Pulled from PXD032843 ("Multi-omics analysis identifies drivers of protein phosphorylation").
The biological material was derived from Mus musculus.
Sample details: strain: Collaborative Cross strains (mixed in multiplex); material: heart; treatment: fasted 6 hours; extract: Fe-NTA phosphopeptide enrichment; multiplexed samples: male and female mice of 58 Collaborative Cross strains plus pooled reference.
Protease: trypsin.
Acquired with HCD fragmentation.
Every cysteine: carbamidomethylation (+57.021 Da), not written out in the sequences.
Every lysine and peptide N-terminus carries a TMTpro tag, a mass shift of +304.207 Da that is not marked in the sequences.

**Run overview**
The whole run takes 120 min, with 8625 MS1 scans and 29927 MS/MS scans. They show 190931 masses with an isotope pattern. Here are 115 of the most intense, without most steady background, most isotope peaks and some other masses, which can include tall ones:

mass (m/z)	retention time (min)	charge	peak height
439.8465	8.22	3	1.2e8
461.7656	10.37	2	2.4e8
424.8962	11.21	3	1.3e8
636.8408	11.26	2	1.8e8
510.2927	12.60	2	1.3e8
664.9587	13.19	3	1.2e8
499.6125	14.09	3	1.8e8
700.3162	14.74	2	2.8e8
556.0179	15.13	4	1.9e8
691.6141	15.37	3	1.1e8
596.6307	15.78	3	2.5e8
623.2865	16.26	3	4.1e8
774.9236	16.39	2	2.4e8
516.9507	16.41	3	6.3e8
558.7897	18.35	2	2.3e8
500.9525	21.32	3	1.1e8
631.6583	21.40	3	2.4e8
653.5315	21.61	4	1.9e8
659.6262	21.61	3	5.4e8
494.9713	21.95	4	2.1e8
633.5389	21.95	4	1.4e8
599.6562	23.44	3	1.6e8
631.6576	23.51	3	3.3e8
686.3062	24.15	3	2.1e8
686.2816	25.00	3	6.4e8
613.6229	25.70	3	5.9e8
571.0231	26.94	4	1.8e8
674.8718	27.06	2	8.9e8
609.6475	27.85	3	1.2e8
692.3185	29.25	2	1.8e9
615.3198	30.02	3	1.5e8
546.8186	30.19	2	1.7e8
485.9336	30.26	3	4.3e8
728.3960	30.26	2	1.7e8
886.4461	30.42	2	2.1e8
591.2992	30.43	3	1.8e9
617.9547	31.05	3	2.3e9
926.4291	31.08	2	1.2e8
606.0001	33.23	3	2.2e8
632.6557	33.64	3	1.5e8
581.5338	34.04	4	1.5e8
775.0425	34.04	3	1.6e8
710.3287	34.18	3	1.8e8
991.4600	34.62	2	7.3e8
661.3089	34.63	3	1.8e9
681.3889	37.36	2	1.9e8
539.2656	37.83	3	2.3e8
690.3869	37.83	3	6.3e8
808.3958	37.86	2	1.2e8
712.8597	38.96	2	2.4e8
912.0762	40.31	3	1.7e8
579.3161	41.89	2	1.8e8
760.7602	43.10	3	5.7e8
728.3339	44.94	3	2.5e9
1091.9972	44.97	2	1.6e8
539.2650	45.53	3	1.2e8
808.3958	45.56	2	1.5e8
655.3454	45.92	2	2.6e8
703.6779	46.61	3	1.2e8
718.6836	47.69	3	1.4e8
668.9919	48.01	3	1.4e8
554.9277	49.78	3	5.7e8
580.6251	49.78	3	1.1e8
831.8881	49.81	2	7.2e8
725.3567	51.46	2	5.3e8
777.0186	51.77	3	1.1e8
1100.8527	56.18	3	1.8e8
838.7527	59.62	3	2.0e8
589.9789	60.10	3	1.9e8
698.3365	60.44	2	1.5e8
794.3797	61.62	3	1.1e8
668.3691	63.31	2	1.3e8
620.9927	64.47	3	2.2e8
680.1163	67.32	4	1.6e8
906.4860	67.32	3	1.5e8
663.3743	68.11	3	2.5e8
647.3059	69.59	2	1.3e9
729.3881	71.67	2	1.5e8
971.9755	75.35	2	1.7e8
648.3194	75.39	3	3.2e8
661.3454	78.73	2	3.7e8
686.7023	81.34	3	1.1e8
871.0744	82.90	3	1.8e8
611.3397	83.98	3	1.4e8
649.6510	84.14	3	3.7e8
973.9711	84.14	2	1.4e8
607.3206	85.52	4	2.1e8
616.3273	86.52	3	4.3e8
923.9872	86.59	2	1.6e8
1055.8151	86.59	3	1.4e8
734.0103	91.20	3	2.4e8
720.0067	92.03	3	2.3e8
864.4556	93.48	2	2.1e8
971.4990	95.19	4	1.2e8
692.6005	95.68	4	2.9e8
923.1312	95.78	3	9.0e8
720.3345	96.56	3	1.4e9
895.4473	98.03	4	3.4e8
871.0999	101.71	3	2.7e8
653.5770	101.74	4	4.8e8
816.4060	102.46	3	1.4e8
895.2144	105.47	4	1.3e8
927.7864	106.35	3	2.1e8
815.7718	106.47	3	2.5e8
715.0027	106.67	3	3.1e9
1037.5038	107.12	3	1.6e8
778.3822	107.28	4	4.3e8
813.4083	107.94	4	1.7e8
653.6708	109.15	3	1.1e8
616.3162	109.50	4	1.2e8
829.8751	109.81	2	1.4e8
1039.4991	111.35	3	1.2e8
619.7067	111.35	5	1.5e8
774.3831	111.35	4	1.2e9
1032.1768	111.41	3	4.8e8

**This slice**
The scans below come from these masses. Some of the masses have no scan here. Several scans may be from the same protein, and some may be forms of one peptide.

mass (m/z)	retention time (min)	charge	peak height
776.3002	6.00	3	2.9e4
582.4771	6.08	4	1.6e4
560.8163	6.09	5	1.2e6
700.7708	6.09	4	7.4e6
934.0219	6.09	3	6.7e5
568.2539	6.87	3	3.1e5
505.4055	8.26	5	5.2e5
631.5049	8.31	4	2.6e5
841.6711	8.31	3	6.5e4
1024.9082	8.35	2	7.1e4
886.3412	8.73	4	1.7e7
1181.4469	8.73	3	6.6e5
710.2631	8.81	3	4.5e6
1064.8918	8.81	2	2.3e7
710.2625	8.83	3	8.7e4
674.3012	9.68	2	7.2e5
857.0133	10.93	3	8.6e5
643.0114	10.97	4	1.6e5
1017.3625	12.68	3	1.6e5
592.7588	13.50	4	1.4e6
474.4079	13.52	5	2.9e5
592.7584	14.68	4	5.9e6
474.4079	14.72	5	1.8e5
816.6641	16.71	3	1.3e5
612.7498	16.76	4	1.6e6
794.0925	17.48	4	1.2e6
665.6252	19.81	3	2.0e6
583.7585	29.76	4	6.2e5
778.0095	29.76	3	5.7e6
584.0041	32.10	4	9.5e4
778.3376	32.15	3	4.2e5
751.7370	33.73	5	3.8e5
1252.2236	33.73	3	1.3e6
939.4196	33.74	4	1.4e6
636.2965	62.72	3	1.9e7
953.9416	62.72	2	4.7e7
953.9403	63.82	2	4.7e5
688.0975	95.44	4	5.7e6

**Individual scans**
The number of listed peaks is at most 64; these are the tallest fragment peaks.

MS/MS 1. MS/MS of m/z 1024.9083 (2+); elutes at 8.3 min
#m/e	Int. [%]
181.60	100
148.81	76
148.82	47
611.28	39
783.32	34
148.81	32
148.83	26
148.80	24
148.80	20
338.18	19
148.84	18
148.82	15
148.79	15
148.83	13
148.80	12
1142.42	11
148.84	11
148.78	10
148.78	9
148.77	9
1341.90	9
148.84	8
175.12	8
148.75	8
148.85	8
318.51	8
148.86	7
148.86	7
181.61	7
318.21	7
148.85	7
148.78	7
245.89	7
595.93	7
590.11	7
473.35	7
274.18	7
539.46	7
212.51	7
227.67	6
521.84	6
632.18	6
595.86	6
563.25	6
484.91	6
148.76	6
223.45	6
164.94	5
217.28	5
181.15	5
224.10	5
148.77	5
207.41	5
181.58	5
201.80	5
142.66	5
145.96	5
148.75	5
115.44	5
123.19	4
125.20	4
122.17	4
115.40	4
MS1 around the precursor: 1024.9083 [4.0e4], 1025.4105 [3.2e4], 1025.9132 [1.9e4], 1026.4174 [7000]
Sequence: EDENDDEDGDSGEYR (80%); or something else (20%)
From: Histidine rich calcium binding protein (Hrc, G5E8J6), if the peptide is right
Peak annotations: y1 175.12, y2 338.18, y5 611.28, y7 783.32, y10 1142.42

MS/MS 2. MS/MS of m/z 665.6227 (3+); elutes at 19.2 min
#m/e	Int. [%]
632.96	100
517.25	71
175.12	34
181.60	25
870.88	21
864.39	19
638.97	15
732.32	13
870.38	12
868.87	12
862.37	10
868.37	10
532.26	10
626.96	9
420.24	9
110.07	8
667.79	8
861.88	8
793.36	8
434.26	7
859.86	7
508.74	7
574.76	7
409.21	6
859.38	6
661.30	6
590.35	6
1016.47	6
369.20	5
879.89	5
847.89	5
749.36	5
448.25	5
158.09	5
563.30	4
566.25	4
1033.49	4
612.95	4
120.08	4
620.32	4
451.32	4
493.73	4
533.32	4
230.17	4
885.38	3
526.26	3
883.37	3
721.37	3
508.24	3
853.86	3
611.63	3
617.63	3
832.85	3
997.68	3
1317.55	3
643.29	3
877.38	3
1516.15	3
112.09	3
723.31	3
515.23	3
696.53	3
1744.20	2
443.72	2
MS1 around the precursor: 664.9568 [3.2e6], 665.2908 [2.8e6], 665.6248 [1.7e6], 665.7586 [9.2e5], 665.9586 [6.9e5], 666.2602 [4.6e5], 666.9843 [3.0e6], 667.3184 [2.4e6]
Sequence: EEGEDFS(+79.97)REYGHR (99%)
From: Histidine rich calcium binding protein (Hrc, G5E8J6)
Peak annotations: Imm-H 110.07, Imm-R-NH3 112.09, Imm-F 120.08, y1-NH3 158.09, y1 175.12, y3 369.20, y6²⁺ 409.21, b1 434.26, y7-H3PO4²⁺ 443.72, y4-NH3 515.23, y8-H3PO4²⁺ 517.25, y4 532.26, b2 563.30, y9-H3PO4²⁺ 574.76, b3 620.32, parent-H3PO4³⁺ 632.96, y5-H2O 643.29, y5 661.30, b4 749.36, b11-H3PO4²⁺ 793.36, b12-H3PO4²⁺ 861.88, b5 864.39, y8-H3PO4 1033.49

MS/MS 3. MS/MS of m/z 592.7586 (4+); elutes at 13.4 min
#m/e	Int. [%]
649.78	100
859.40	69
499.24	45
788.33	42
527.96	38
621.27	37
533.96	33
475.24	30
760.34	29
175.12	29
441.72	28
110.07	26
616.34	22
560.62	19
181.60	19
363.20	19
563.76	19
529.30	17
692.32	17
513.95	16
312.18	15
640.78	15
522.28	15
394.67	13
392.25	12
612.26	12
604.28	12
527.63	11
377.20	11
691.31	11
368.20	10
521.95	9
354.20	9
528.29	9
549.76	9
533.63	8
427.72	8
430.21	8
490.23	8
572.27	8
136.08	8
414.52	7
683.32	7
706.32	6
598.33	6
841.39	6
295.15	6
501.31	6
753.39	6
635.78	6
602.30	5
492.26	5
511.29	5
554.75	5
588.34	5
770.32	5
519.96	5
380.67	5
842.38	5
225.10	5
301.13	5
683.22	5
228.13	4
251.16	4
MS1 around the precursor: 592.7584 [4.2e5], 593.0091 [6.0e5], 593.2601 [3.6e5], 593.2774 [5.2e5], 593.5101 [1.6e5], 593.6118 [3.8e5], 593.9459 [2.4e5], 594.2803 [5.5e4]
Sequence: SHSHEDEDGIVS(+79.97)SEYHR (90%); or SHSHEDEDGIVSS(+79.97)EYHR (5%)
Too few site-determining ions to place the modification firmly.
From: Histidine rich calcium binding protein (Hrc, G5E8J6)
Peak annotations, assuming the first: Imm-H 110.07, Imm-Y 136.08, y1 175.12, internal HS 225.10, y2-NH3 295.15, internal YH 301.13, y2 312.18, b4-H2O²⁺ 368.20, b4²⁺ 377.20, y6-H3PO4²⁺ 380.67, b1 392.25, b8³⁺ 414.52, y7-H3PO4²⁺ 430.21, b5²⁺ 441.72, y3 475.24, b6-H2O²⁺ 490.23, b6²⁺ 499.24, a2 501.31, b2-H2O 511.29, b2 529.30, b7-H2O²⁺ 554.75, b7²⁺ 563.76, a3 588.34, b3-H2O 598.33, y4 604.28, b8-H2O²⁺ 612.26, b3 616.34, b8²⁺ 621.27, b9-H2O²⁺ 640.78, b9²⁺ 649.78, y5 691.31, b10²⁺ 706.32, b4 753.39, y6-H3PO4 760.34, y7-H3PO4 859.40

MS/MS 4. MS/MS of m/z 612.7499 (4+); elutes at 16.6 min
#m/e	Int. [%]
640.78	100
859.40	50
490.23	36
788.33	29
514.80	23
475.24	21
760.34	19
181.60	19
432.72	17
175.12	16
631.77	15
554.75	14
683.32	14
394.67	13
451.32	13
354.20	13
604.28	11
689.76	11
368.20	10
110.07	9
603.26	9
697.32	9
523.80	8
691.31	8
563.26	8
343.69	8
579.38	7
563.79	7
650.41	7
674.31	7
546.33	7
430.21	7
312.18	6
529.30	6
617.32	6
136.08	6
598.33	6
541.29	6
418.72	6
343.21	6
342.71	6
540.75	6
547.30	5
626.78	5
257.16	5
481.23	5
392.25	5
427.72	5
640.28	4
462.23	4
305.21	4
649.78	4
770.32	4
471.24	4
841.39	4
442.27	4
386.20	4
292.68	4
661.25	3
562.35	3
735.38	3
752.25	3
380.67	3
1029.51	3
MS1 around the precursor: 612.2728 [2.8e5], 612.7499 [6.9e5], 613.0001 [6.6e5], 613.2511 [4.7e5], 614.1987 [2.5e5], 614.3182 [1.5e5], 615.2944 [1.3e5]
Relative to scan 3, the neutral mass is about 79.97 Da heavier. The peaks in common include that scan's b1, b2, y1, y2, y3, y4 and y5. Moved by the same mass, divided by the ion's charge: that scan's b8²⁺ to 661.25, b9²⁺ to 689.76.
Sequence: SHS(+79.97)HEDEDGIVS(+79.97)SEYHR (95%)
From: Histidine rich calcium binding protein (Hrc, G5E8J6)
Peak annotations: Imm-H 110.07, Imm-Y 136.08, y1 175.12, tag ion 305.21, y2 312.18, b4-H3PO4²⁺ 368.20, y6-H3PO4²⁺ 380.67, b1 392.25, y7-H3PO4²⁺ 430.21, b5-H3PO4²⁺ 432.72, y3 475.24, b6-H3PO4²⁺ 490.23, b2 529.30, b7-H3PO4²⁺ 554.75, b3-H3PO4 598.33, y4 604.28, b9-H3PO4²⁺ 640.78, b8²⁺ 661.25, b9²⁺ 689.76, y5 691.31, b10-H3PO4²⁺ 697.32, b4-H3PO4 735.38, y6-H3PO4 760.34, y7-H3PO4 859.40, y9-H3PO4 1029.51

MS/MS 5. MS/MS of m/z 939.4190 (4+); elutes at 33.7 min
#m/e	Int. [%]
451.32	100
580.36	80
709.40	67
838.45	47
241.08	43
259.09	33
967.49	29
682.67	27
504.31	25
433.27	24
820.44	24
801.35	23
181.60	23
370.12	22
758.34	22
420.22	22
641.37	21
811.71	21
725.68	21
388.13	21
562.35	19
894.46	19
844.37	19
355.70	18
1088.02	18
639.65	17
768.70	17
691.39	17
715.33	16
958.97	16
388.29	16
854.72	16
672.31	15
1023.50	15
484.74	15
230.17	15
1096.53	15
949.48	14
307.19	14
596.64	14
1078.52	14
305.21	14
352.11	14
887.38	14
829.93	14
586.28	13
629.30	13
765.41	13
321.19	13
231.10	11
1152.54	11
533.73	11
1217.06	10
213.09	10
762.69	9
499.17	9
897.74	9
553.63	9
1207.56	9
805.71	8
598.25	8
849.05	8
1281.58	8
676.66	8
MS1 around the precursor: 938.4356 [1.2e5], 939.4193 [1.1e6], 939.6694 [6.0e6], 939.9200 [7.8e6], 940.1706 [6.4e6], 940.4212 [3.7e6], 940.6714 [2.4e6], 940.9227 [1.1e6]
Sequence: QAHS(+79.97)EEEKEEEEEEEEEQEEEK (99%)
From: a variant or close relative of Histidine rich calcium binding protein (Hrc, G5E8J6)
Peak annotations: internal EE-CO 231.10, internal EE-H2O 241.08, internal EE 259.09, tag ion 305.21, b3²⁺ 321.19, b4-H3PO4²⁺ 355.70, internal EEE-H2O 370.12, internal EEE 388.13, b5-H3PO4²⁺ 420.22, b1 433.27, y1 451.32, b6-H3PO4²⁺ 484.74, b2 504.31, b6²⁺ 533.73, y2-H2O 562.35, y2 580.36, b9³⁺ 586.28, b7²⁺ 598.25, b10³⁺ 629.30, b3 641.37, b11³⁺ 672.31, y3-H2O 691.39, y3 709.40, b12³⁺ 715.33, b13³⁺ 758.34, b8-H3PO4²⁺ 765.41, b14³⁺ 801.35, y4-H2O 820.44, b9-H3PO4²⁺ 829.93, y4 838.45, b15³⁺ 844.37, b16³⁺ 887.38, b10-H3PO4²⁺ 894.46, y5-NH3 949.48, b11-H3PO4²⁺ 958.97, b12-H3PO4²⁺ 1023.50, y6-NH3 1078.52, b13-H3PO4²⁺ 1088.02, b14-H3PO4²⁺ 1152.54, y7-NH3 1207.56, b15-H3PO4²⁺ 1217.06, b16-H3PO4²⁺ 1281.58

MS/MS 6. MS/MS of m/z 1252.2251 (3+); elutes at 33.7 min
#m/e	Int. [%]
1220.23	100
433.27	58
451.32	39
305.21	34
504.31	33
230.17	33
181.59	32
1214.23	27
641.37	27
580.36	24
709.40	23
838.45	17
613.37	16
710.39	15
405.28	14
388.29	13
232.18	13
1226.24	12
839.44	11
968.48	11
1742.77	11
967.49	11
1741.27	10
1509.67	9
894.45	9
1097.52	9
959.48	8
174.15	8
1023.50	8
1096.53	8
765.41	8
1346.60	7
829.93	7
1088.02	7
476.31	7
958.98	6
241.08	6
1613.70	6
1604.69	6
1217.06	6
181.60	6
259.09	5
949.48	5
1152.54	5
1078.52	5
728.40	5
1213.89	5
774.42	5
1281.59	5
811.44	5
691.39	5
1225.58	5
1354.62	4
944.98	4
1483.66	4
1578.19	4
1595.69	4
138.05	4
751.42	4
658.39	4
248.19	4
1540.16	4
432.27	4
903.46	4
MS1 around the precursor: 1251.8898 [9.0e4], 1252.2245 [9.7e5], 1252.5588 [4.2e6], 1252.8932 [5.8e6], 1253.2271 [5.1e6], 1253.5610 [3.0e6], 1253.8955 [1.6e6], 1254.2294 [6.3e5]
Same neutral mass as scan 5, at another charge and at about the same time. The peaks in common include that scan's b1, b2, b3, y1, y2, y3 and y4.
Sequence: QAHS(+79.97)EEEKEEEEEEEEEQEEEK (98%)
From: a variant or close relative of Histidine rich calcium binding protein (Hrc, G5E8J6)
Peak annotations: internal EE-H2O 241.08, internal EE 259.09, tag ion 305.21, a1 405.28, b1 433.27, y1 451.32, a2 476.31, b2 504.31, y2 580.36, a3 613.37, b3 641.37, y3-H2O 691.39, y3 709.40, b4-H3PO4 710.39, b8-H3PO4²⁺ 765.41, b9-H3PO4²⁺ 829.93, y4 838.45, b5-H3PO4 839.44, b10-H3PO4²⁺ 894.45, y5-NH3 949.48, b11-H3PO4²⁺ 958.98, b11-H3PO4²⁺ 13C 959.48, b6-H3PO4 968.48, b12-H3PO4²⁺ 1023.50, y6-NH3 1078.52, b13-H3PO4²⁺ 1088.02, b7-H3PO4 1097.52, b14-H3PO4²⁺ 1152.54, b15-H3PO4²⁺ 1217.06, b16-H3PO4²⁺ 1281.59

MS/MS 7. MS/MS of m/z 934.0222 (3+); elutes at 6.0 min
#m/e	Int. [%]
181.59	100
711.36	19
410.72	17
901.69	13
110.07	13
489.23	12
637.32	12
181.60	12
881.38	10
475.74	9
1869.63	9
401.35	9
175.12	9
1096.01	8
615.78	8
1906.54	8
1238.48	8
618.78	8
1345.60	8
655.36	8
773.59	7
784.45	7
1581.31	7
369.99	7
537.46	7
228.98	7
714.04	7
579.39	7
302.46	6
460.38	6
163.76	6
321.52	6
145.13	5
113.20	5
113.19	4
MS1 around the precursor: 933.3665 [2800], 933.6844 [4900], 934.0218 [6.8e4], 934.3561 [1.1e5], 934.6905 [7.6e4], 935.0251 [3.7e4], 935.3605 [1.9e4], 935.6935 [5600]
Sequence: YQDHEEEDDGDS(+79.97)DEDSHTHR (90%)
From: Histidine rich calcium binding protein (Hrc, G5E8J6)
Peak annotations: Imm-H 110.07, y1 175.12, b5²⁺ 489.23, y5 637.32, b3 711.36, y7 881.38

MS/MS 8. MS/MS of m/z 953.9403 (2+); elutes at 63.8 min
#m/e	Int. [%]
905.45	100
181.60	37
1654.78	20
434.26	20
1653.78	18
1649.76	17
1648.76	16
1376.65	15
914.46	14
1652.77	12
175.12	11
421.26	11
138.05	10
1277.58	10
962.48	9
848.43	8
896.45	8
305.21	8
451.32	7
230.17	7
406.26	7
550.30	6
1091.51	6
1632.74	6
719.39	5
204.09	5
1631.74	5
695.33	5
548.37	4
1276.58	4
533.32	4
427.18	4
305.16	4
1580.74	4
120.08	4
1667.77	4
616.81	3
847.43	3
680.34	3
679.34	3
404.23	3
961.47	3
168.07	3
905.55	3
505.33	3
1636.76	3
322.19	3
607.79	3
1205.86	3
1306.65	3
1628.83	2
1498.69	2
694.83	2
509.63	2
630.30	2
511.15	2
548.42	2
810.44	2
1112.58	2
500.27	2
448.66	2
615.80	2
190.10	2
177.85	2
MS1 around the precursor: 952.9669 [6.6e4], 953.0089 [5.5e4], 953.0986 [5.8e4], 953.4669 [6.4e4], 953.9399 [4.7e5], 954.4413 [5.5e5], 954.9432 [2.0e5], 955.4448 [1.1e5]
Sequence: EVGEENVS(+79.97)EEVFR (99%)
From: Histidine rich calcium binding protein (Hrc, G5E8J6)
Peak annotations: Imm-F 120.08, y1 175.12, y2-NH3 305.16, tag ion 305.21, y2 322.19, y3-NH3 404.23, a1 406.26, y3 421.26, b1 434.26, a2 505.33, b2 533.32, y4 550.30, y5 679.34, b4 719.39, y7-H3PO4 847.43, b5 848.43, y8-H3PO4 961.47, b6 962.48, y11-H3PO4 1276.58

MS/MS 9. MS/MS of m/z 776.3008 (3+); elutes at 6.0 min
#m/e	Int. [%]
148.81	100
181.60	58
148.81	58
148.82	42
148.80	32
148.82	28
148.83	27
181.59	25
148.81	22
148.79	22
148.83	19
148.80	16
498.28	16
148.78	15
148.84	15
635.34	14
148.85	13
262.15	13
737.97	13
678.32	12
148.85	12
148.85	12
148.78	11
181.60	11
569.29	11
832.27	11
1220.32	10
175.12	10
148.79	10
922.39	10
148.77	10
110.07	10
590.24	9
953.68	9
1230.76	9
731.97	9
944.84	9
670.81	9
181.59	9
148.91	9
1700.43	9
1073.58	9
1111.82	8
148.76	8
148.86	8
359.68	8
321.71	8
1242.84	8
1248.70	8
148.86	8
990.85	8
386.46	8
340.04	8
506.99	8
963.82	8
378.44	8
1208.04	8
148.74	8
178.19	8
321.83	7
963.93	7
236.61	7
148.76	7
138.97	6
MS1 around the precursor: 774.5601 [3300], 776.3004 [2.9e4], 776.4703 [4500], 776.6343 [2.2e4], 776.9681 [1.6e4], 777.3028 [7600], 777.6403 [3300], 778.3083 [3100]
Sequence: EEDEDES(+79.97)DEDDHHVSR (90%)
From: Histidine rich calcium binding protein (Hrc, G5E8J6)
Peak annotations: Imm-H 110.07, y1 175.12, y2 262.15, y4 498.28, y5 635.34, b3 678.32, b5 922.39

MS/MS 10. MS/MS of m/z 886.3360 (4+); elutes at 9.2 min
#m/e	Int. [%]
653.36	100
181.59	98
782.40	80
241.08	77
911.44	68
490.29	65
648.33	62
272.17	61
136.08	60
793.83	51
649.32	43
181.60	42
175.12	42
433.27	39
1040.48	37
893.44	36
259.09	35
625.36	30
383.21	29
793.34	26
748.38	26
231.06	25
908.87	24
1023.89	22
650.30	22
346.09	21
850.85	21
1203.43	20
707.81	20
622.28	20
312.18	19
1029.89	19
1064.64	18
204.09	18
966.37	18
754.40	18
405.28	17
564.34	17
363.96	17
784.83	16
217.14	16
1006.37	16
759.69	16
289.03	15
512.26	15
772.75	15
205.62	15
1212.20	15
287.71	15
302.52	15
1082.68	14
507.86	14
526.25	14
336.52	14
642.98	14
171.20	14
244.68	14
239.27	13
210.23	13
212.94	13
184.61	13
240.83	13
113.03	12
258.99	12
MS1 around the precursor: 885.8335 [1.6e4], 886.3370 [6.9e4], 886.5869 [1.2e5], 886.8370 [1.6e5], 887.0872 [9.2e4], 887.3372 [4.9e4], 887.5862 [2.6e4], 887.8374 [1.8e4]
Sequence: QGYEEEEDDDDDDGDDDS(+79.97)TEHVHQAHR (70%); or QGYEEEEDDDDDDGDDDST(+79.97)EHVHQAHR (20%)
Too few site-determining ions to place the modification firmly.
From: Histidine rich calcium binding protein (Hrc, G5E8J6)
Peak annotations, assuming the first: Imm-Y 136.08, y1 175.12, internal DD 231.06, internal EE-H2O 241.08, internal EE 259.09, y2 312.18, internal DDD 346.09, y3 383.21, a1 405.28, b1 433.27, b2 490.29, a3 625.36, y5 648.33, b3 653.36, a4 754.40, b4 782.40, y14-H3PO4²⁺ 793.34, y15-H3PO4²⁺ 850.85, b5 911.44, b6 1040.48

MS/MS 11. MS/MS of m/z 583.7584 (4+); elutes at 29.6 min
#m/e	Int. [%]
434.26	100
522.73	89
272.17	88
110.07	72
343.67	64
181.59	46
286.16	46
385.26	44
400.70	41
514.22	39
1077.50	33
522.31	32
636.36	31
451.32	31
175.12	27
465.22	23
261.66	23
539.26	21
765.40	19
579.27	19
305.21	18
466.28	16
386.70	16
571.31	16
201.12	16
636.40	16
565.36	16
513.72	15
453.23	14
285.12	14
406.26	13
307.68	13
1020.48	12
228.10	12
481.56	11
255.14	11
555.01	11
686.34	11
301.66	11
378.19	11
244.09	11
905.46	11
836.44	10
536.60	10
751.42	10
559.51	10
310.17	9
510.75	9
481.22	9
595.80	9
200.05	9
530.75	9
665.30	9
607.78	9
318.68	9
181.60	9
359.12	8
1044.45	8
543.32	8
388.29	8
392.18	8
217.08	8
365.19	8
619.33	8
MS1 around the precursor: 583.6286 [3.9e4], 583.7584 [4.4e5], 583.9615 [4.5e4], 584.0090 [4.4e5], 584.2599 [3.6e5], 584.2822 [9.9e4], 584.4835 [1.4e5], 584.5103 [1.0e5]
Sequence: EHDNEDLGDS(+79.97)AENHLPR (99%)
From: Histidine rich calcium binding protein (Hrc, G5E8J6)
Peak annotations: Imm-H 110.07, y1 175.12, internal NE 244.09, y2-NH3 255.14, y4²⁺ 261.66, y2 272.17, b2²⁺ 286.16, tag ion 305.21, y5-NH3²⁺ 310.17, y5²⁺ 318.68, b3²⁺ 343.67, internal DNE 359.12, internal NHL 365.19, y3 385.26, b4-NH3²⁺ 392.18, b4²⁺ 400.70, a1 406.26, b1 434.26, y8-H3PO4²⁺ 453.23, b5²⁺ 465.22, y9-H3PO4²⁺ 510.75, b6-H2O²⁺ 513.72, b6-NH3²⁺ 514.22, y4 522.31, b6²⁺ 522.73, y10-H3PO4²⁺ 539.26, a2 543.32, b2 571.31, b7²⁺ 579.27, y11-H3PO4²⁺ 595.80, b8²⁺ 607.78, y5-NH3 619.33, y5 636.36, b9²⁺ 665.30, b3 686.34, y6 765.40, y7 836.44, y8-H3PO4 905.46, y9-H3PO4 1020.48, b6 1044.45, y10-H3PO4 1077.50

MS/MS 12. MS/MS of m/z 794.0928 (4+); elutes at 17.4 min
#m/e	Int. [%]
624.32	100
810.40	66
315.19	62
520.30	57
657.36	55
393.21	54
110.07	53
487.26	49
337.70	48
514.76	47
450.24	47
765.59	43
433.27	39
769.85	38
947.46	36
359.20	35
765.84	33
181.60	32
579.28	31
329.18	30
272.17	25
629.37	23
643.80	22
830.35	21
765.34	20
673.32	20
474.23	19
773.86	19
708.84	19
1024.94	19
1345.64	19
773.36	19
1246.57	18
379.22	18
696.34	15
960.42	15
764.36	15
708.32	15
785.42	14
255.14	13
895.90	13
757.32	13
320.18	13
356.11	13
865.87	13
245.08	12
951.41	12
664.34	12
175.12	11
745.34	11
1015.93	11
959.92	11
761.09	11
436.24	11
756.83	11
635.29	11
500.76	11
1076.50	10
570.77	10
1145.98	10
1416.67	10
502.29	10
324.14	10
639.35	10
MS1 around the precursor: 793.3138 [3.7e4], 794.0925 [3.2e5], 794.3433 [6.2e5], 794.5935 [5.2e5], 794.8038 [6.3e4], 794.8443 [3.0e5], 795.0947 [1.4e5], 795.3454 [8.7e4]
Sequence: QSHQNEEEEDEAVS(+79.97)TEHWHQSPR (60%); or QSHQNEEEEDEAVST(+79.97)EHWHQSPR (40%)
Too few site-determining ions to place the modification firmly.
From: Histidine rich calcium binding protein (Hrc, G5E8J6)
Peak annotations, assuming the first: Imm-H 110.07, y1 175.12, internal ED 245.08, y2-NH3 255.14, y2 272.17, b3-H2O²⁺ 320.18, internal HW 324.14, b3²⁺ 329.18, y3 359.20, b4²⁺ 393.21, b1 433.27, b5²⁺ 450.24, y7²⁺ 474.23, y4 487.26, b2-H2O 502.29, b6²⁺ 514.76, b2 520.30, b7-NH3²⁺ 570.77, b7²⁺ 579.28, y5 624.32, a3 629.37, b8-NH3²⁺ 635.29, b3-H2O 639.35, b8²⁺ 643.80, b3 657.36, y11-H3PO4²⁺ 673.32, b9²⁺ 708.32, y12-H3PO4²⁺ 708.84, b10-H2O²⁺ 756.83, b10-NH3²⁺ 757.32, b10²⁺ 765.84, y13-H3PO4²⁺ 773.36, y13-H3PO4²⁺ 13C 773.86, b4 785.42, y6 810.40, b11²⁺ 830.35, b12²⁺ 865.87, y7 947.46, y16-H3PO4²⁺ 959.92, y16-H3PO4²⁺ 13C 960.42, y8 1076.50, y19-H3PO4²⁺ 1145.98, y10-H3PO4 1246.57, y11-H3PO4 1345.64, y12-H3PO4 1416.67

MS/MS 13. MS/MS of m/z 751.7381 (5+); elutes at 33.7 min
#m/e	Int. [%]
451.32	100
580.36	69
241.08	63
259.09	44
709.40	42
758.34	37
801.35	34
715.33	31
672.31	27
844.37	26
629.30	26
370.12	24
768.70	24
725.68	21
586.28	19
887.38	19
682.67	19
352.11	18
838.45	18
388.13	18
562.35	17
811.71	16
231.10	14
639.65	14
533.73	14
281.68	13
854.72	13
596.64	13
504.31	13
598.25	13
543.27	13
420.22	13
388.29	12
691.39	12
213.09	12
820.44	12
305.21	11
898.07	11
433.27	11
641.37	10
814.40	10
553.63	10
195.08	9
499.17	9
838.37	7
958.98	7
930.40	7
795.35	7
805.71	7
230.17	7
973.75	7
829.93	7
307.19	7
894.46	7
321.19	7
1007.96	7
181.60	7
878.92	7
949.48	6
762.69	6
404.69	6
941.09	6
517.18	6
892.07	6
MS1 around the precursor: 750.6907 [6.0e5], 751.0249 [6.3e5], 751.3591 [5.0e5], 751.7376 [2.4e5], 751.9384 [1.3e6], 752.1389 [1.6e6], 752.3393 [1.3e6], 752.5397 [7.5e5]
Same neutral mass as scan 6, in a different charge state and at about the same time. Recurring here: scan 6's b1, b2, b3, y1, y2, y3 and y4.
Sequence: QAHS(+79.97)EEEKEEEEEEEEEQEEEK (99%)
From: a variant or close relative of Histidine rich calcium binding protein (Hrc, G5E8J6)
Peak annotations: internal EE-CO 231.10, internal EE-H2O 241.08, internal EE 259.09, y2-H2O²⁺ 281.68, tag ion 305.21, b3²⁺ 321.19, internal EEE-H2O 370.12, internal EEE 388.13, b4²⁺ 404.69, b5-H3PO4²⁺ 420.22, b1 433.27, y1 451.32, b2 504.31, internal EEEE 517.18, b6²⁺ 533.73, b8³⁺ 543.27, y2-H2O 562.35, y2 580.36, b9³⁺ 586.28, b7²⁺ 598.25, b10³⁺ 629.30, b3 641.37, b11³⁺ 672.31, y3-H2O 691.39, y3 709.40, b12³⁺ 715.33, b13³⁺ 758.34, b14³⁺ 801.35, b8²⁺ 814.40, y4-H2O 820.44, b9-H3PO4²⁺ 829.93, y4 838.45, b15³⁺ 844.37, b9²⁺ 878.92, b16³⁺ 887.38, b10-H3PO4²⁺ 894.46, b17³⁺ 930.40, y5-NH3 949.48, b11-H3PO4²⁺ 958.98, b11²⁺ 1007.96

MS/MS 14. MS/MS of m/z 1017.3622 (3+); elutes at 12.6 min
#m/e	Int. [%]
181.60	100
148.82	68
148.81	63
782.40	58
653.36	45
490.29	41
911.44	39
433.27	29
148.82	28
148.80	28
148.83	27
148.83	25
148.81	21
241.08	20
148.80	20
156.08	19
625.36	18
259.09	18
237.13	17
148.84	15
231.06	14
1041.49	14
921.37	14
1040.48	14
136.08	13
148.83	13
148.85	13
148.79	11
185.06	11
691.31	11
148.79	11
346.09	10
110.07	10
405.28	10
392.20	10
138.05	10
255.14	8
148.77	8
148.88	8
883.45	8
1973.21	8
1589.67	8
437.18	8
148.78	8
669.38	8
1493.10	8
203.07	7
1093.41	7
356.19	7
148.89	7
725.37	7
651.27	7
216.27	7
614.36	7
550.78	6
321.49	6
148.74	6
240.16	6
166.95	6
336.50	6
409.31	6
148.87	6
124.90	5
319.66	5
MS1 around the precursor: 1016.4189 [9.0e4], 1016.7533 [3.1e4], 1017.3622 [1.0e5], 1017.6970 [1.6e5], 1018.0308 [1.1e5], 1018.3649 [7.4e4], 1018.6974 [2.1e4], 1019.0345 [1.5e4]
Sequence: QGYEEEEDDDDDDGDDDS(+79.97)TEHVH (65%); or QGYEEEEDDDDDDGDDDST(+79.97)EHVH (35%)
Too few site-determining ions to place the modification firmly.
From: Histidine rich calcium binding protein (Hrc, G5E8J6)
Peak annotations, assuming the first: Imm-H 110.07, Imm-Y 136.08, y1 156.08, y2-H2O 237.13, y2 255.14, internal DDD 346.09, y3 392.20, a1 405.28, b1 433.27, b2 490.29, a3 625.36, b3 653.36, y6-H3PO4 691.31, b4 782.40, a5 883.45, b5 911.44, y8-H3PO4 921.37, b6 1040.48, b6 13C 1041.49, y10-H3PO4 1093.41

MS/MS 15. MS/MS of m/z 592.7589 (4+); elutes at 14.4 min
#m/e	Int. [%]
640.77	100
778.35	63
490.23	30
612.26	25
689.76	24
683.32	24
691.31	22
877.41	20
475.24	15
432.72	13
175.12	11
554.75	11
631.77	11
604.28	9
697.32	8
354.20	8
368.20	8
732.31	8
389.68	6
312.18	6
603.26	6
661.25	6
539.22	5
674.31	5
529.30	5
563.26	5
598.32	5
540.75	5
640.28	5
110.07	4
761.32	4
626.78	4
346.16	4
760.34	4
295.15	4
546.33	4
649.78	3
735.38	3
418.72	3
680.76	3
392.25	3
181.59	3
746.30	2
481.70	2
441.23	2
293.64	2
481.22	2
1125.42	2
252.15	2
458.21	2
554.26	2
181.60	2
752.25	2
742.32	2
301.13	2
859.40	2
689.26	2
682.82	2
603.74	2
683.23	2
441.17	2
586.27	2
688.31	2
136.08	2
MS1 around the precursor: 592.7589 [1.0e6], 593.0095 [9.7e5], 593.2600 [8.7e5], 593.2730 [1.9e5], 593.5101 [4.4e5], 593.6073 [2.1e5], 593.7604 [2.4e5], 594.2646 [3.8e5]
Same precursor as scan 3. A modification may sit on another residue here, which would move the fragments between the two sites. Shared peaks include scan 3's b1, b2, y1, y2, y3, y4 and y5.
Sequence: SHS(+79.97)HEDEDGIVSSEYHR (98%)
From: Histidine rich calcium binding protein (Hrc, G5E8J6)
Peak annotations: Imm-H 110.07, Imm-Y 136.08, y1 175.12, y4-H2O²⁺ 293.64, y2-NH3 295.15, internal YH 301.13, y2 312.18, y5²⁺ 346.16, b4-H3PO4²⁺ 368.20, y6²⁺ 389.68, b1 392.25, b5-H3PO4²⁺ 432.72, b8³⁺ 441.17, y3-NH3 458.21, y3 475.24, b5²⁺ 481.70, b6-H3PO4²⁺ 490.23, b2 529.30, b6²⁺ 539.22, b7-H3PO4²⁺ 554.75, y4-H2O 586.27, b3-H3PO4 598.32, b7²⁺ 603.74, y4 604.28, b8-H3PO4²⁺ 612.26, b9-H3PO4²⁺ 640.77, b8²⁺ 661.25, b9-H2O²⁺ 680.76, b9²⁺ 689.76, y5 691.31, b10-H3PO4²⁺ 697.32, b4-H3PO4 735.38, b10²⁺ 746.30, y6-H2O 760.34, y6-NH3 761.32, y6 778.35, y7-H2O 859.40, y7 877.41

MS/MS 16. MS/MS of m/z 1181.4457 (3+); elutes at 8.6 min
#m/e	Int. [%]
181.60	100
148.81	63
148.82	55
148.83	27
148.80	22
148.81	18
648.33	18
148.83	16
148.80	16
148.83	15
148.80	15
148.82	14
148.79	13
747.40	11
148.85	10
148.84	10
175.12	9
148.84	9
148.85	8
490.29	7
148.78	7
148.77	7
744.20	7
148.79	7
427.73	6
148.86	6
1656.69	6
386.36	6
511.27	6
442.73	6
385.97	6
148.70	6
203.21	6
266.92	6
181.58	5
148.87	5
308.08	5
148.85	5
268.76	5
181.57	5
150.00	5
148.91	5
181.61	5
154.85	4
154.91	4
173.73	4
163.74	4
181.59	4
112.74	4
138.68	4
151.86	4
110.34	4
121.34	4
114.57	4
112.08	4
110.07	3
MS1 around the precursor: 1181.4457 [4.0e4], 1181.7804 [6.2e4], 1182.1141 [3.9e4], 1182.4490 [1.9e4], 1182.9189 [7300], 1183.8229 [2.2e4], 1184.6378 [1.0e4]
Sequence: QGY(+79.97)EEEEDDDDDDGDDDSTEHVHQAHR (30%); or QGYEEEEDDDDDDGDDDS(+79.97)TEHVHQAHR (20%); or QGYEEEEDDDDDDGDDDST(+79.97)EHVHQAHR (10%); or something else (40%)
Too few site-determining ions to place the modification firmly.
From: Histidine rich calcium binding protein (Hrc, G5E8J6), if the peptide is right
Peak annotations, assuming the first: Imm-H 110.07, y1 175.12, y7²⁺ 442.73, b2 490.29, y4 511.27, y5 648.33, y6 747.40

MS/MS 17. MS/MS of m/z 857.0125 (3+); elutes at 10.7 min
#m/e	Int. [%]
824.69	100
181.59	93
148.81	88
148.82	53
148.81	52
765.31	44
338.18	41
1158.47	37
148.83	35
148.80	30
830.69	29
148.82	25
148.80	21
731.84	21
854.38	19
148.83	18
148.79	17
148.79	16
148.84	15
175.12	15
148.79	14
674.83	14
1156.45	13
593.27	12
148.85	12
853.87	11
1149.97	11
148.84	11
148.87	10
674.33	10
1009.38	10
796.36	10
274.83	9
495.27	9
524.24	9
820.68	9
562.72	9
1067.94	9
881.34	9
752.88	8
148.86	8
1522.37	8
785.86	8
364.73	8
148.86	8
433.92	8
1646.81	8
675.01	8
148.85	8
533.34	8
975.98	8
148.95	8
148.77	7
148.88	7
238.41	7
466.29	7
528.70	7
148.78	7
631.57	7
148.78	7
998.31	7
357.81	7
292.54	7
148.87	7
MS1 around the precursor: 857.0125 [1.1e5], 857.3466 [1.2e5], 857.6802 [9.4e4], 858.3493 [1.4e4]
Sequence: VQGREDENDDEDGDS(+79.97)GEYR (99%)
From: Histidine rich calcium binding protein (Hrc, G5E8J6)
Peak annotations: y1 175.12, y2 338.18, b6²⁺ 495.27, y4 524.24, y5-H3PO4 593.27, b9²⁺ 674.33, b9²⁺ 13C 674.83, b10²⁺ 731.84, y7-H3PO4 765.31, b11²⁺ 796.36, b12²⁺ 853.87, b12²⁺ 13C 854.38, y9-H3PO4 1009.38

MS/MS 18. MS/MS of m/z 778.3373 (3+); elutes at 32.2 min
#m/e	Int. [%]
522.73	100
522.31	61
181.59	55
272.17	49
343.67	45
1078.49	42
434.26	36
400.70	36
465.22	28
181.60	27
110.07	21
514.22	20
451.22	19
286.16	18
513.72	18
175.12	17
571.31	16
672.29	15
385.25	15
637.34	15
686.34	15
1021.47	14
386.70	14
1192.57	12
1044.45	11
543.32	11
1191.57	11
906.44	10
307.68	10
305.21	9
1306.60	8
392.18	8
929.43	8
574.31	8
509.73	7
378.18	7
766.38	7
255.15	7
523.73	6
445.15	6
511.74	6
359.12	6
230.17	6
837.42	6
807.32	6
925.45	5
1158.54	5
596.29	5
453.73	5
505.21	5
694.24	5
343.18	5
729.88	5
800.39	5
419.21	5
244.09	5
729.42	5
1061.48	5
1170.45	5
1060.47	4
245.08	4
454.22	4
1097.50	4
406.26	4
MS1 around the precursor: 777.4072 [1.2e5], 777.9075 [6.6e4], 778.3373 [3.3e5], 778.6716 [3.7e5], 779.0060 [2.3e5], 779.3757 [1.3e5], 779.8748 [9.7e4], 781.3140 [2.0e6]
Compared with scan 11, this peptide measures about 0.99 Da heavier. Shared peaks include scan 11's b4²⁺, b5²⁺, b6, b6²⁺, y1, y2, y3 and y4. Shifted by that mass: that scan's y5 to 637.34, y6 to 766.38, y7 to 837.42.
Sequence: EHDNEDLGDS(+79.97)AEN(+0.98)HLPR (90%)
From: Histidine rich calcium binding protein (Hrc, G5E8J6)
Peak annotations: Imm-H 110.07, y1 175.12, internal NE 244.09, internal ED 245.08, y2-NH3 255.15, y2 272.17, b2²⁺ 286.16, tag ion 305.21, b3²⁺ 343.67, internal DNE 359.12, y3 385.25, b4-NH3²⁺ 392.18, b4²⁺ 400.70, a1 406.26, y7²⁺ 419.21, b1 434.26, y8-H3PO4²⁺ 453.73, b5²⁺ 465.22, b6-H2O²⁺ 513.72, b6-NH3²⁺ 514.22, y4 522.31, b6²⁺ 522.73, a2 543.32, b2 571.31, y11-H3PO4²⁺ 596.29, y5 637.34, b3 686.34, y6 766.38, b4 800.39, y7 837.42, y8-H3PO4 906.44, b5 929.43, y9-H3PO4 1021.47, b6 1044.45, y10-H3PO4 1078.49, y11-H3PO4 1191.57, y11-H3PO4 13C 1192.57, y12-H3PO4 1306.60

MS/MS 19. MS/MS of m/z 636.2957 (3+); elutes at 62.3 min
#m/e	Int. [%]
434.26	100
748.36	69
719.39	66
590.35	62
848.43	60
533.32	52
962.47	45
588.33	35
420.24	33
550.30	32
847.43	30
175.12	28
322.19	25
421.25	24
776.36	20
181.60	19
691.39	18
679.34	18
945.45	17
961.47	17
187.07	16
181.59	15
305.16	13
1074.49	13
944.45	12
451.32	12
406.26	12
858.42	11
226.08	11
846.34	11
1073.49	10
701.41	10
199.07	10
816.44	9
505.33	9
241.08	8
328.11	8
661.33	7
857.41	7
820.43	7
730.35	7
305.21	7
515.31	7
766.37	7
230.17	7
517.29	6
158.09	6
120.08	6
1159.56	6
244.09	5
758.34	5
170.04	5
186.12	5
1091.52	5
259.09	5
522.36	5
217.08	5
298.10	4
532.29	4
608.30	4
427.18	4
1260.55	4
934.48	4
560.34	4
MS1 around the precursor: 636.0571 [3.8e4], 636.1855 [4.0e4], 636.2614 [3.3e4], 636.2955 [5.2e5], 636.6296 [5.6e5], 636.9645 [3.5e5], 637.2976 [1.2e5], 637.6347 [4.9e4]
The same neutral mass as scan 8, at another charge, but 2 min earlier. Shared peaks include scan 8's b4, b5, b6, y1, y2, y3, y4 and y5.
Sequence: EVGEENVS(+79.97)EEVFR (99%)
From: Histidine rich calcium binding protein (Hrc, G5E8J6)
Peak annotations: Imm-F 120.08, y1-NH3 158.09, y1 175.12, internal GE 187.07, internal EN-H2O 226.08, internal EE-H2O 241.08, internal EN 244.09, internal EE 259.09, y2-NH3 305.16, tag ion 305.21, y2 322.19, a1 406.26, y3 421.25, b1 434.26, a2 505.33, b2-H2O 515.31, y4-H2O 532.29, b2 533.32, y4 550.30, b3 590.35, y5-H2O 661.33, y5 679.34, a4 691.39, b4 719.39, y6-H3PO4 748.36, a5 820.43, y6 846.34, y7-H3PO4 847.43, b5 848.43, a6 934.48, b6-NH3 945.45, y8-H3PO4 961.47, b6 962.47

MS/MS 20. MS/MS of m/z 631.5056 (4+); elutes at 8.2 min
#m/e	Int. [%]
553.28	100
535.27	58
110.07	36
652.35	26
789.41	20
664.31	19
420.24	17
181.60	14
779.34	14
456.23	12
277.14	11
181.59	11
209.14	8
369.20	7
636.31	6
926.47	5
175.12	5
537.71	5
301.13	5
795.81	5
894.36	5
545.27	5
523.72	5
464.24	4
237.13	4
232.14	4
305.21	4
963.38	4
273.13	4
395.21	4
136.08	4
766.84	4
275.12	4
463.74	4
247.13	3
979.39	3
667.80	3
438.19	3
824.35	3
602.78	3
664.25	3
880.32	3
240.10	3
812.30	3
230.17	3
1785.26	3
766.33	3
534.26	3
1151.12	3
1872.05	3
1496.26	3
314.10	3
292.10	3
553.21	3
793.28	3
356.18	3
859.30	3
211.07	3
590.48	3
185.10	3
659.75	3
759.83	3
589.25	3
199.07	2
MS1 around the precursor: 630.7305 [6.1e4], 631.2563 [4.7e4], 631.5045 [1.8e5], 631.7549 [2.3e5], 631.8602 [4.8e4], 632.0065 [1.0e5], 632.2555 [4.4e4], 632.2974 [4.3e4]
Sequence: DDEDDS(+79.97)EEDYHHVPSHGR (99%)
From: Histidine rich calcium binding protein (Hrc, G5E8J6)
Peak annotations: Imm-H 110.07, Imm-Y 136.08, y1 175.12, y3²⁺ 185.10, internal HV-CO 209.14, y2 232.14, internal HV 237.13, internal HH-CO 247.13, internal YH-CO 273.13, internal HH 275.12, y5²⁺ 277.14, internal YH 301.13, tag ion 305.21, y3 369.20, y7²⁺ 395.21, b1 420.24, internal YHH 438.19, y4 456.23, y8²⁺ 463.74, b2 535.27, y9²⁺ 545.27, internal DYHH 553.21, y5 553.28, y10²⁺ 602.78, a3 636.31, y6 652.35, b3 664.31, y13-H3PO4²⁺ 766.33, y13-H3PO4²⁺ 13C 766.84, b4 779.34, y7 789.41, b5 894.36, y8 926.47, b6-H3PO4 963.38

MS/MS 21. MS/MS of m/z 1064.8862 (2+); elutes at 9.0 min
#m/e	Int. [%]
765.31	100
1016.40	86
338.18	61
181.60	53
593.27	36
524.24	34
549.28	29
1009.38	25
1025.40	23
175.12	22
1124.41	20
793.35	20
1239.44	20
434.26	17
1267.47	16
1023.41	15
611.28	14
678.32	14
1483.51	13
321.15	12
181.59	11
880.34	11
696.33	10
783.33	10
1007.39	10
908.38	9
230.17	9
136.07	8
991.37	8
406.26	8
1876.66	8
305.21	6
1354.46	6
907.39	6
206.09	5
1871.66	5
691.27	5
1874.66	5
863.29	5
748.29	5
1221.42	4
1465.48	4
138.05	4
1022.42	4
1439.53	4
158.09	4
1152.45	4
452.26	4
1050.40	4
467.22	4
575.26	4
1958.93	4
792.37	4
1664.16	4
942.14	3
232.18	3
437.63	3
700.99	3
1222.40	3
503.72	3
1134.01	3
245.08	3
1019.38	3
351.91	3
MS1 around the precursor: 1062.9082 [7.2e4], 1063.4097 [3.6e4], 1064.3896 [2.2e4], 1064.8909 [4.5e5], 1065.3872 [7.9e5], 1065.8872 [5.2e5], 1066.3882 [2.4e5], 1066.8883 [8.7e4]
Relative to scan 17, this peptide measures about 440.26 Da lighter. The peaks in common include scan 17's y1, y2 and y4.
Sequence: EDENDDEDGDS(+79.97)GEYR (99%)
From: Histidine rich calcium binding protein (Hrc, G5E8J6)
Peak annotations: Imm-Y 136.07, y1-NH3 158.09, y1 175.12, internal DE 245.08, tag ion 305.21, y2-NH3 321.15, y2 338.18, a1 406.26, b1 434.26, y3 467.22, y4 524.24, b2 549.28, y5-H3PO4 593.27, b3 678.32, y7-H3PO4 765.31, b4 792.37, y7 863.29, y8-H3PO4 880.34, b5 907.39, y9-H3PO4 1009.38, b6 1022.42, y10-H3PO4 1124.41, y11-H3PO4 1239.44

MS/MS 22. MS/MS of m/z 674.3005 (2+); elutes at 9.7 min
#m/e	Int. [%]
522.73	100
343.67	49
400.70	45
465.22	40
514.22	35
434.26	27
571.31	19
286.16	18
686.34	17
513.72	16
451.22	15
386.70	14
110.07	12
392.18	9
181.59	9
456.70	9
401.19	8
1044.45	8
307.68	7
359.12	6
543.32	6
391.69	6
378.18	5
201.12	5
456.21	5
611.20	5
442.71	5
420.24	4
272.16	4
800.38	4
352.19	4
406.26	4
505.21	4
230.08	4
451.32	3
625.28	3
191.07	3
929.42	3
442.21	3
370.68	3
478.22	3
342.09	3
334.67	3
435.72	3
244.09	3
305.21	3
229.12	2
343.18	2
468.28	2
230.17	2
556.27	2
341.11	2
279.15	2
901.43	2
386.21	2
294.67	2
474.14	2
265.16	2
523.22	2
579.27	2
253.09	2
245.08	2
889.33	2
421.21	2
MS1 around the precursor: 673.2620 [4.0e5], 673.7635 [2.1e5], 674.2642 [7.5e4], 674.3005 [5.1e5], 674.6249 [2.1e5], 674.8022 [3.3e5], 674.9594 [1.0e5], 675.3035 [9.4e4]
Against scan 11, this peptide measures about 984.42 Da lighter. Shared peaks include scan 11's b1, b2, b3, b4²⁺, b5²⁺, b6, b6²⁺ and b7²⁺.
Sequence: EHDNEDLGD (98%)
From: Histidine rich calcium binding protein (Hrc, G5E8J6)
Peak annotations: Imm-H 110.07, y2 191.07, internal DL-CO 201.12, internal DL 229.12, internal DN 230.08, internal NE 244.09, internal ED 245.08, internal HD 253.09, tag ion 305.21, internal DNE-H2O 341.11, internal DNE 359.12, b4-H2O²⁺ 391.69, b4-NH3²⁺ 392.18, b4²⁺ 400.70, a1 406.26, b1 434.26, b5-H2O²⁺ 456.21, b5-NH3²⁺ 456.70, b5²⁺ 465.22, internal DNED 474.14, b6-H2O²⁺ 513.72, b6-NH3²⁺ 514.22, b6²⁺ 522.73, a2 543.32, b2 571.31, b7²⁺ 579.27, b3 686.34, b4 800.38, a5 901.43, b5 929.42, b6 1044.45

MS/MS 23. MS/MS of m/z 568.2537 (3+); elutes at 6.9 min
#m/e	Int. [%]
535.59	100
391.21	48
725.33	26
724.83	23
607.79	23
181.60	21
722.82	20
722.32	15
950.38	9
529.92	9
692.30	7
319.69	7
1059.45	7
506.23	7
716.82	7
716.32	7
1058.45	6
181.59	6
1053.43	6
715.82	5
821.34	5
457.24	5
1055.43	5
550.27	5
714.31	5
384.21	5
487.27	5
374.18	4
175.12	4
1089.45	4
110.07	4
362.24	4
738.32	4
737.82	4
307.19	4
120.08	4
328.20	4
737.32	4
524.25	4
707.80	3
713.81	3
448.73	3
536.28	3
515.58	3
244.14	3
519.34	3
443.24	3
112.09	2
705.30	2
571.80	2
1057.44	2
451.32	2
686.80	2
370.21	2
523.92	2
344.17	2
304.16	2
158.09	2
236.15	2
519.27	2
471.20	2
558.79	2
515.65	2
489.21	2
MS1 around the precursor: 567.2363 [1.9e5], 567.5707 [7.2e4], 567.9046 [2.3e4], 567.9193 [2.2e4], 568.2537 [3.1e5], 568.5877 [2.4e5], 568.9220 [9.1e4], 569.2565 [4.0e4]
Sequence: GHREEGEDFS(+79.97)R (99%)
From: Histidine rich calcium binding protein (Hrc, G5E8J6)
Peak annotations: Imm-H 110.07, Imm-R-NH3 112.09, Imm-F 120.08, y1-NH3 158.09, y1 175.12, y2-H3PO4 244.14, b3-NH3²⁺ 319.69, b3²⁺ 328.20, b1 362.24, b4-NH3²⁺ 384.21, y3-H3PO4 391.21, b5-NH3²⁺ 448.73, b5²⁺ 457.24, y4-H3PO4 506.23, parent-H3PO4³⁺ 535.59, b7²⁺ 550.27, b8²⁺ 607.79, y6-H3PO4 692.30, y7-H3PO4 821.34, y8-H3PO4 950.38

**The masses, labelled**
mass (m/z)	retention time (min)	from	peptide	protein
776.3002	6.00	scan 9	EEDEDES(+79.97)DEDDHHVSR	Hrc
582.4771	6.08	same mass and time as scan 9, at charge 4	EEDEDES(+79.97)DEDDHHVSR	Hrc
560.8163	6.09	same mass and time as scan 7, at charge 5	YQDHEEEDDGDS(+79.97)DEDSHTHR	Hrc
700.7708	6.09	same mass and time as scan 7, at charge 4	YQDHEEEDDGDS(+79.97)DEDSHTHR	Hrc
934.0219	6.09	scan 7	YQDHEEEDDGDS(+79.97)DEDSHTHR	Hrc
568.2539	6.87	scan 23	GHREEGEDFS(+79.97)R	Hrc
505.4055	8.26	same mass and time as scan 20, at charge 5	DDEDDS(+79.97)EEDYHHVPSHGR	Hrc
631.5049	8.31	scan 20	DDEDDS(+79.97)EEDYHHVPSHGR	Hrc
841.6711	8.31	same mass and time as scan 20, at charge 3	DDEDDS(+79.97)EEDYHHVPSHGR	Hrc
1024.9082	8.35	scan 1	EDENDDEDGDSGEYR (uncertain)	Hrc, if the peptide is right
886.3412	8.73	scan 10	QGYEEEEDDDDDDGDDDS(+79.97)TEHVHQAHR (site uncertain)	Hrc
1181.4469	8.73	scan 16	QGY(+79.97)EEEEDDDDDDGDDDSTEHVHQAHR (only a guess)	Hrc, if the peptide is right
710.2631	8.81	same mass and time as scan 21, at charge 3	EDENDDEDGDS(+79.97)GEYR	Hrc
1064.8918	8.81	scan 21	EDENDDEDGDS(+79.97)GEYR	Hrc
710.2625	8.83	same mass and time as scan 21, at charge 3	EDENDDEDGDS(+79.97)GEYR	Hrc
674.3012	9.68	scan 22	EHDNEDLGD	Hrc
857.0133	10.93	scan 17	VQGREDENDDEDGDS(+79.97)GEYR	Hrc
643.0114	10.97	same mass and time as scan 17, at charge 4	VQGREDENDDEDGDS(+79.97)GEYR	Hrc
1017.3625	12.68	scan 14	QGYEEEEDDDDDDGDDDS(+79.97)TEHVH (site uncertain)	Hrc
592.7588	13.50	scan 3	SHSHEDEDGIVS(+79.97)SEYHR (site uncertain)	Hrc
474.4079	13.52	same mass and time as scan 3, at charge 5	SHSHEDEDGIVS(+79.97)SEYHR (site uncertain)	Hrc
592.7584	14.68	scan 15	SHS(+79.97)HEDEDGIVSSEYHR	Hrc
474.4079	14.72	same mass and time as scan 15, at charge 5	SHS(+79.97)HEDEDGIVSSEYHR	Hrc
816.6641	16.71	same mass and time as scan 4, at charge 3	SHS(+79.97)HEDEDGIVS(+79.97)SEYHR	Hrc
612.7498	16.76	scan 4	SHS(+79.97)HEDEDGIVS(+79.97)SEYHR	Hrc
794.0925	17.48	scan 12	QSHQNEEEEDEAVS(+79.97)TEHWHQSPR (site uncertain)	Hrc
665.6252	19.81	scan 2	EEGEDFS(+79.97)REYGHR	Hrc
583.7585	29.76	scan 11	EHDNEDLGDS(+79.97)AENHLPR	Hrc
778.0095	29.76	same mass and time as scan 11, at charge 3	EHDNEDLGDS(+79.97)AENHLPR	Hrc
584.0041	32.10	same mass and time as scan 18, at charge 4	EHDNEDLGDS(+79.97)AEN(+0.98)HLPR	Hrc
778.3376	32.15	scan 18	EHDNEDLGDS(+79.97)AEN(+0.98)HLPR	Hrc
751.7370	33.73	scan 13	QAHS(+79.97)EEEKEEEEEEEEEQEEEK	a variant or close relative of Hrc
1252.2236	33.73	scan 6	QAHS(+79.97)EEEKEEEEEEEEEQEEEK	a variant or close relative of Hrc
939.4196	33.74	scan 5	QAHS(+79.97)EEEKEEEEEEEEEQEEEK	a variant or close relative of Hrc
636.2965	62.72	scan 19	EVGEENVS(+79.97)EEVFR	Hrc
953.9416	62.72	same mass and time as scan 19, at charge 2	EVGEENVS(+79.97)EEVFR	Hrc
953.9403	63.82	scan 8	EVGEENVS(+79.97)EEVFR	Hrc
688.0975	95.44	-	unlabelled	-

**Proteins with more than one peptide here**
- Scans 2, 3, 4, 5, 6, 7, 8, 9, 10, 11, 12, 13, 14, 15, 17, 18, 19, 20, 21, 22 and 23: 15 peptides of Histidine rich calcium binding protein (Hrc, G5E8J6) or of its close relatives. Scans 1 and 16 may belong here too.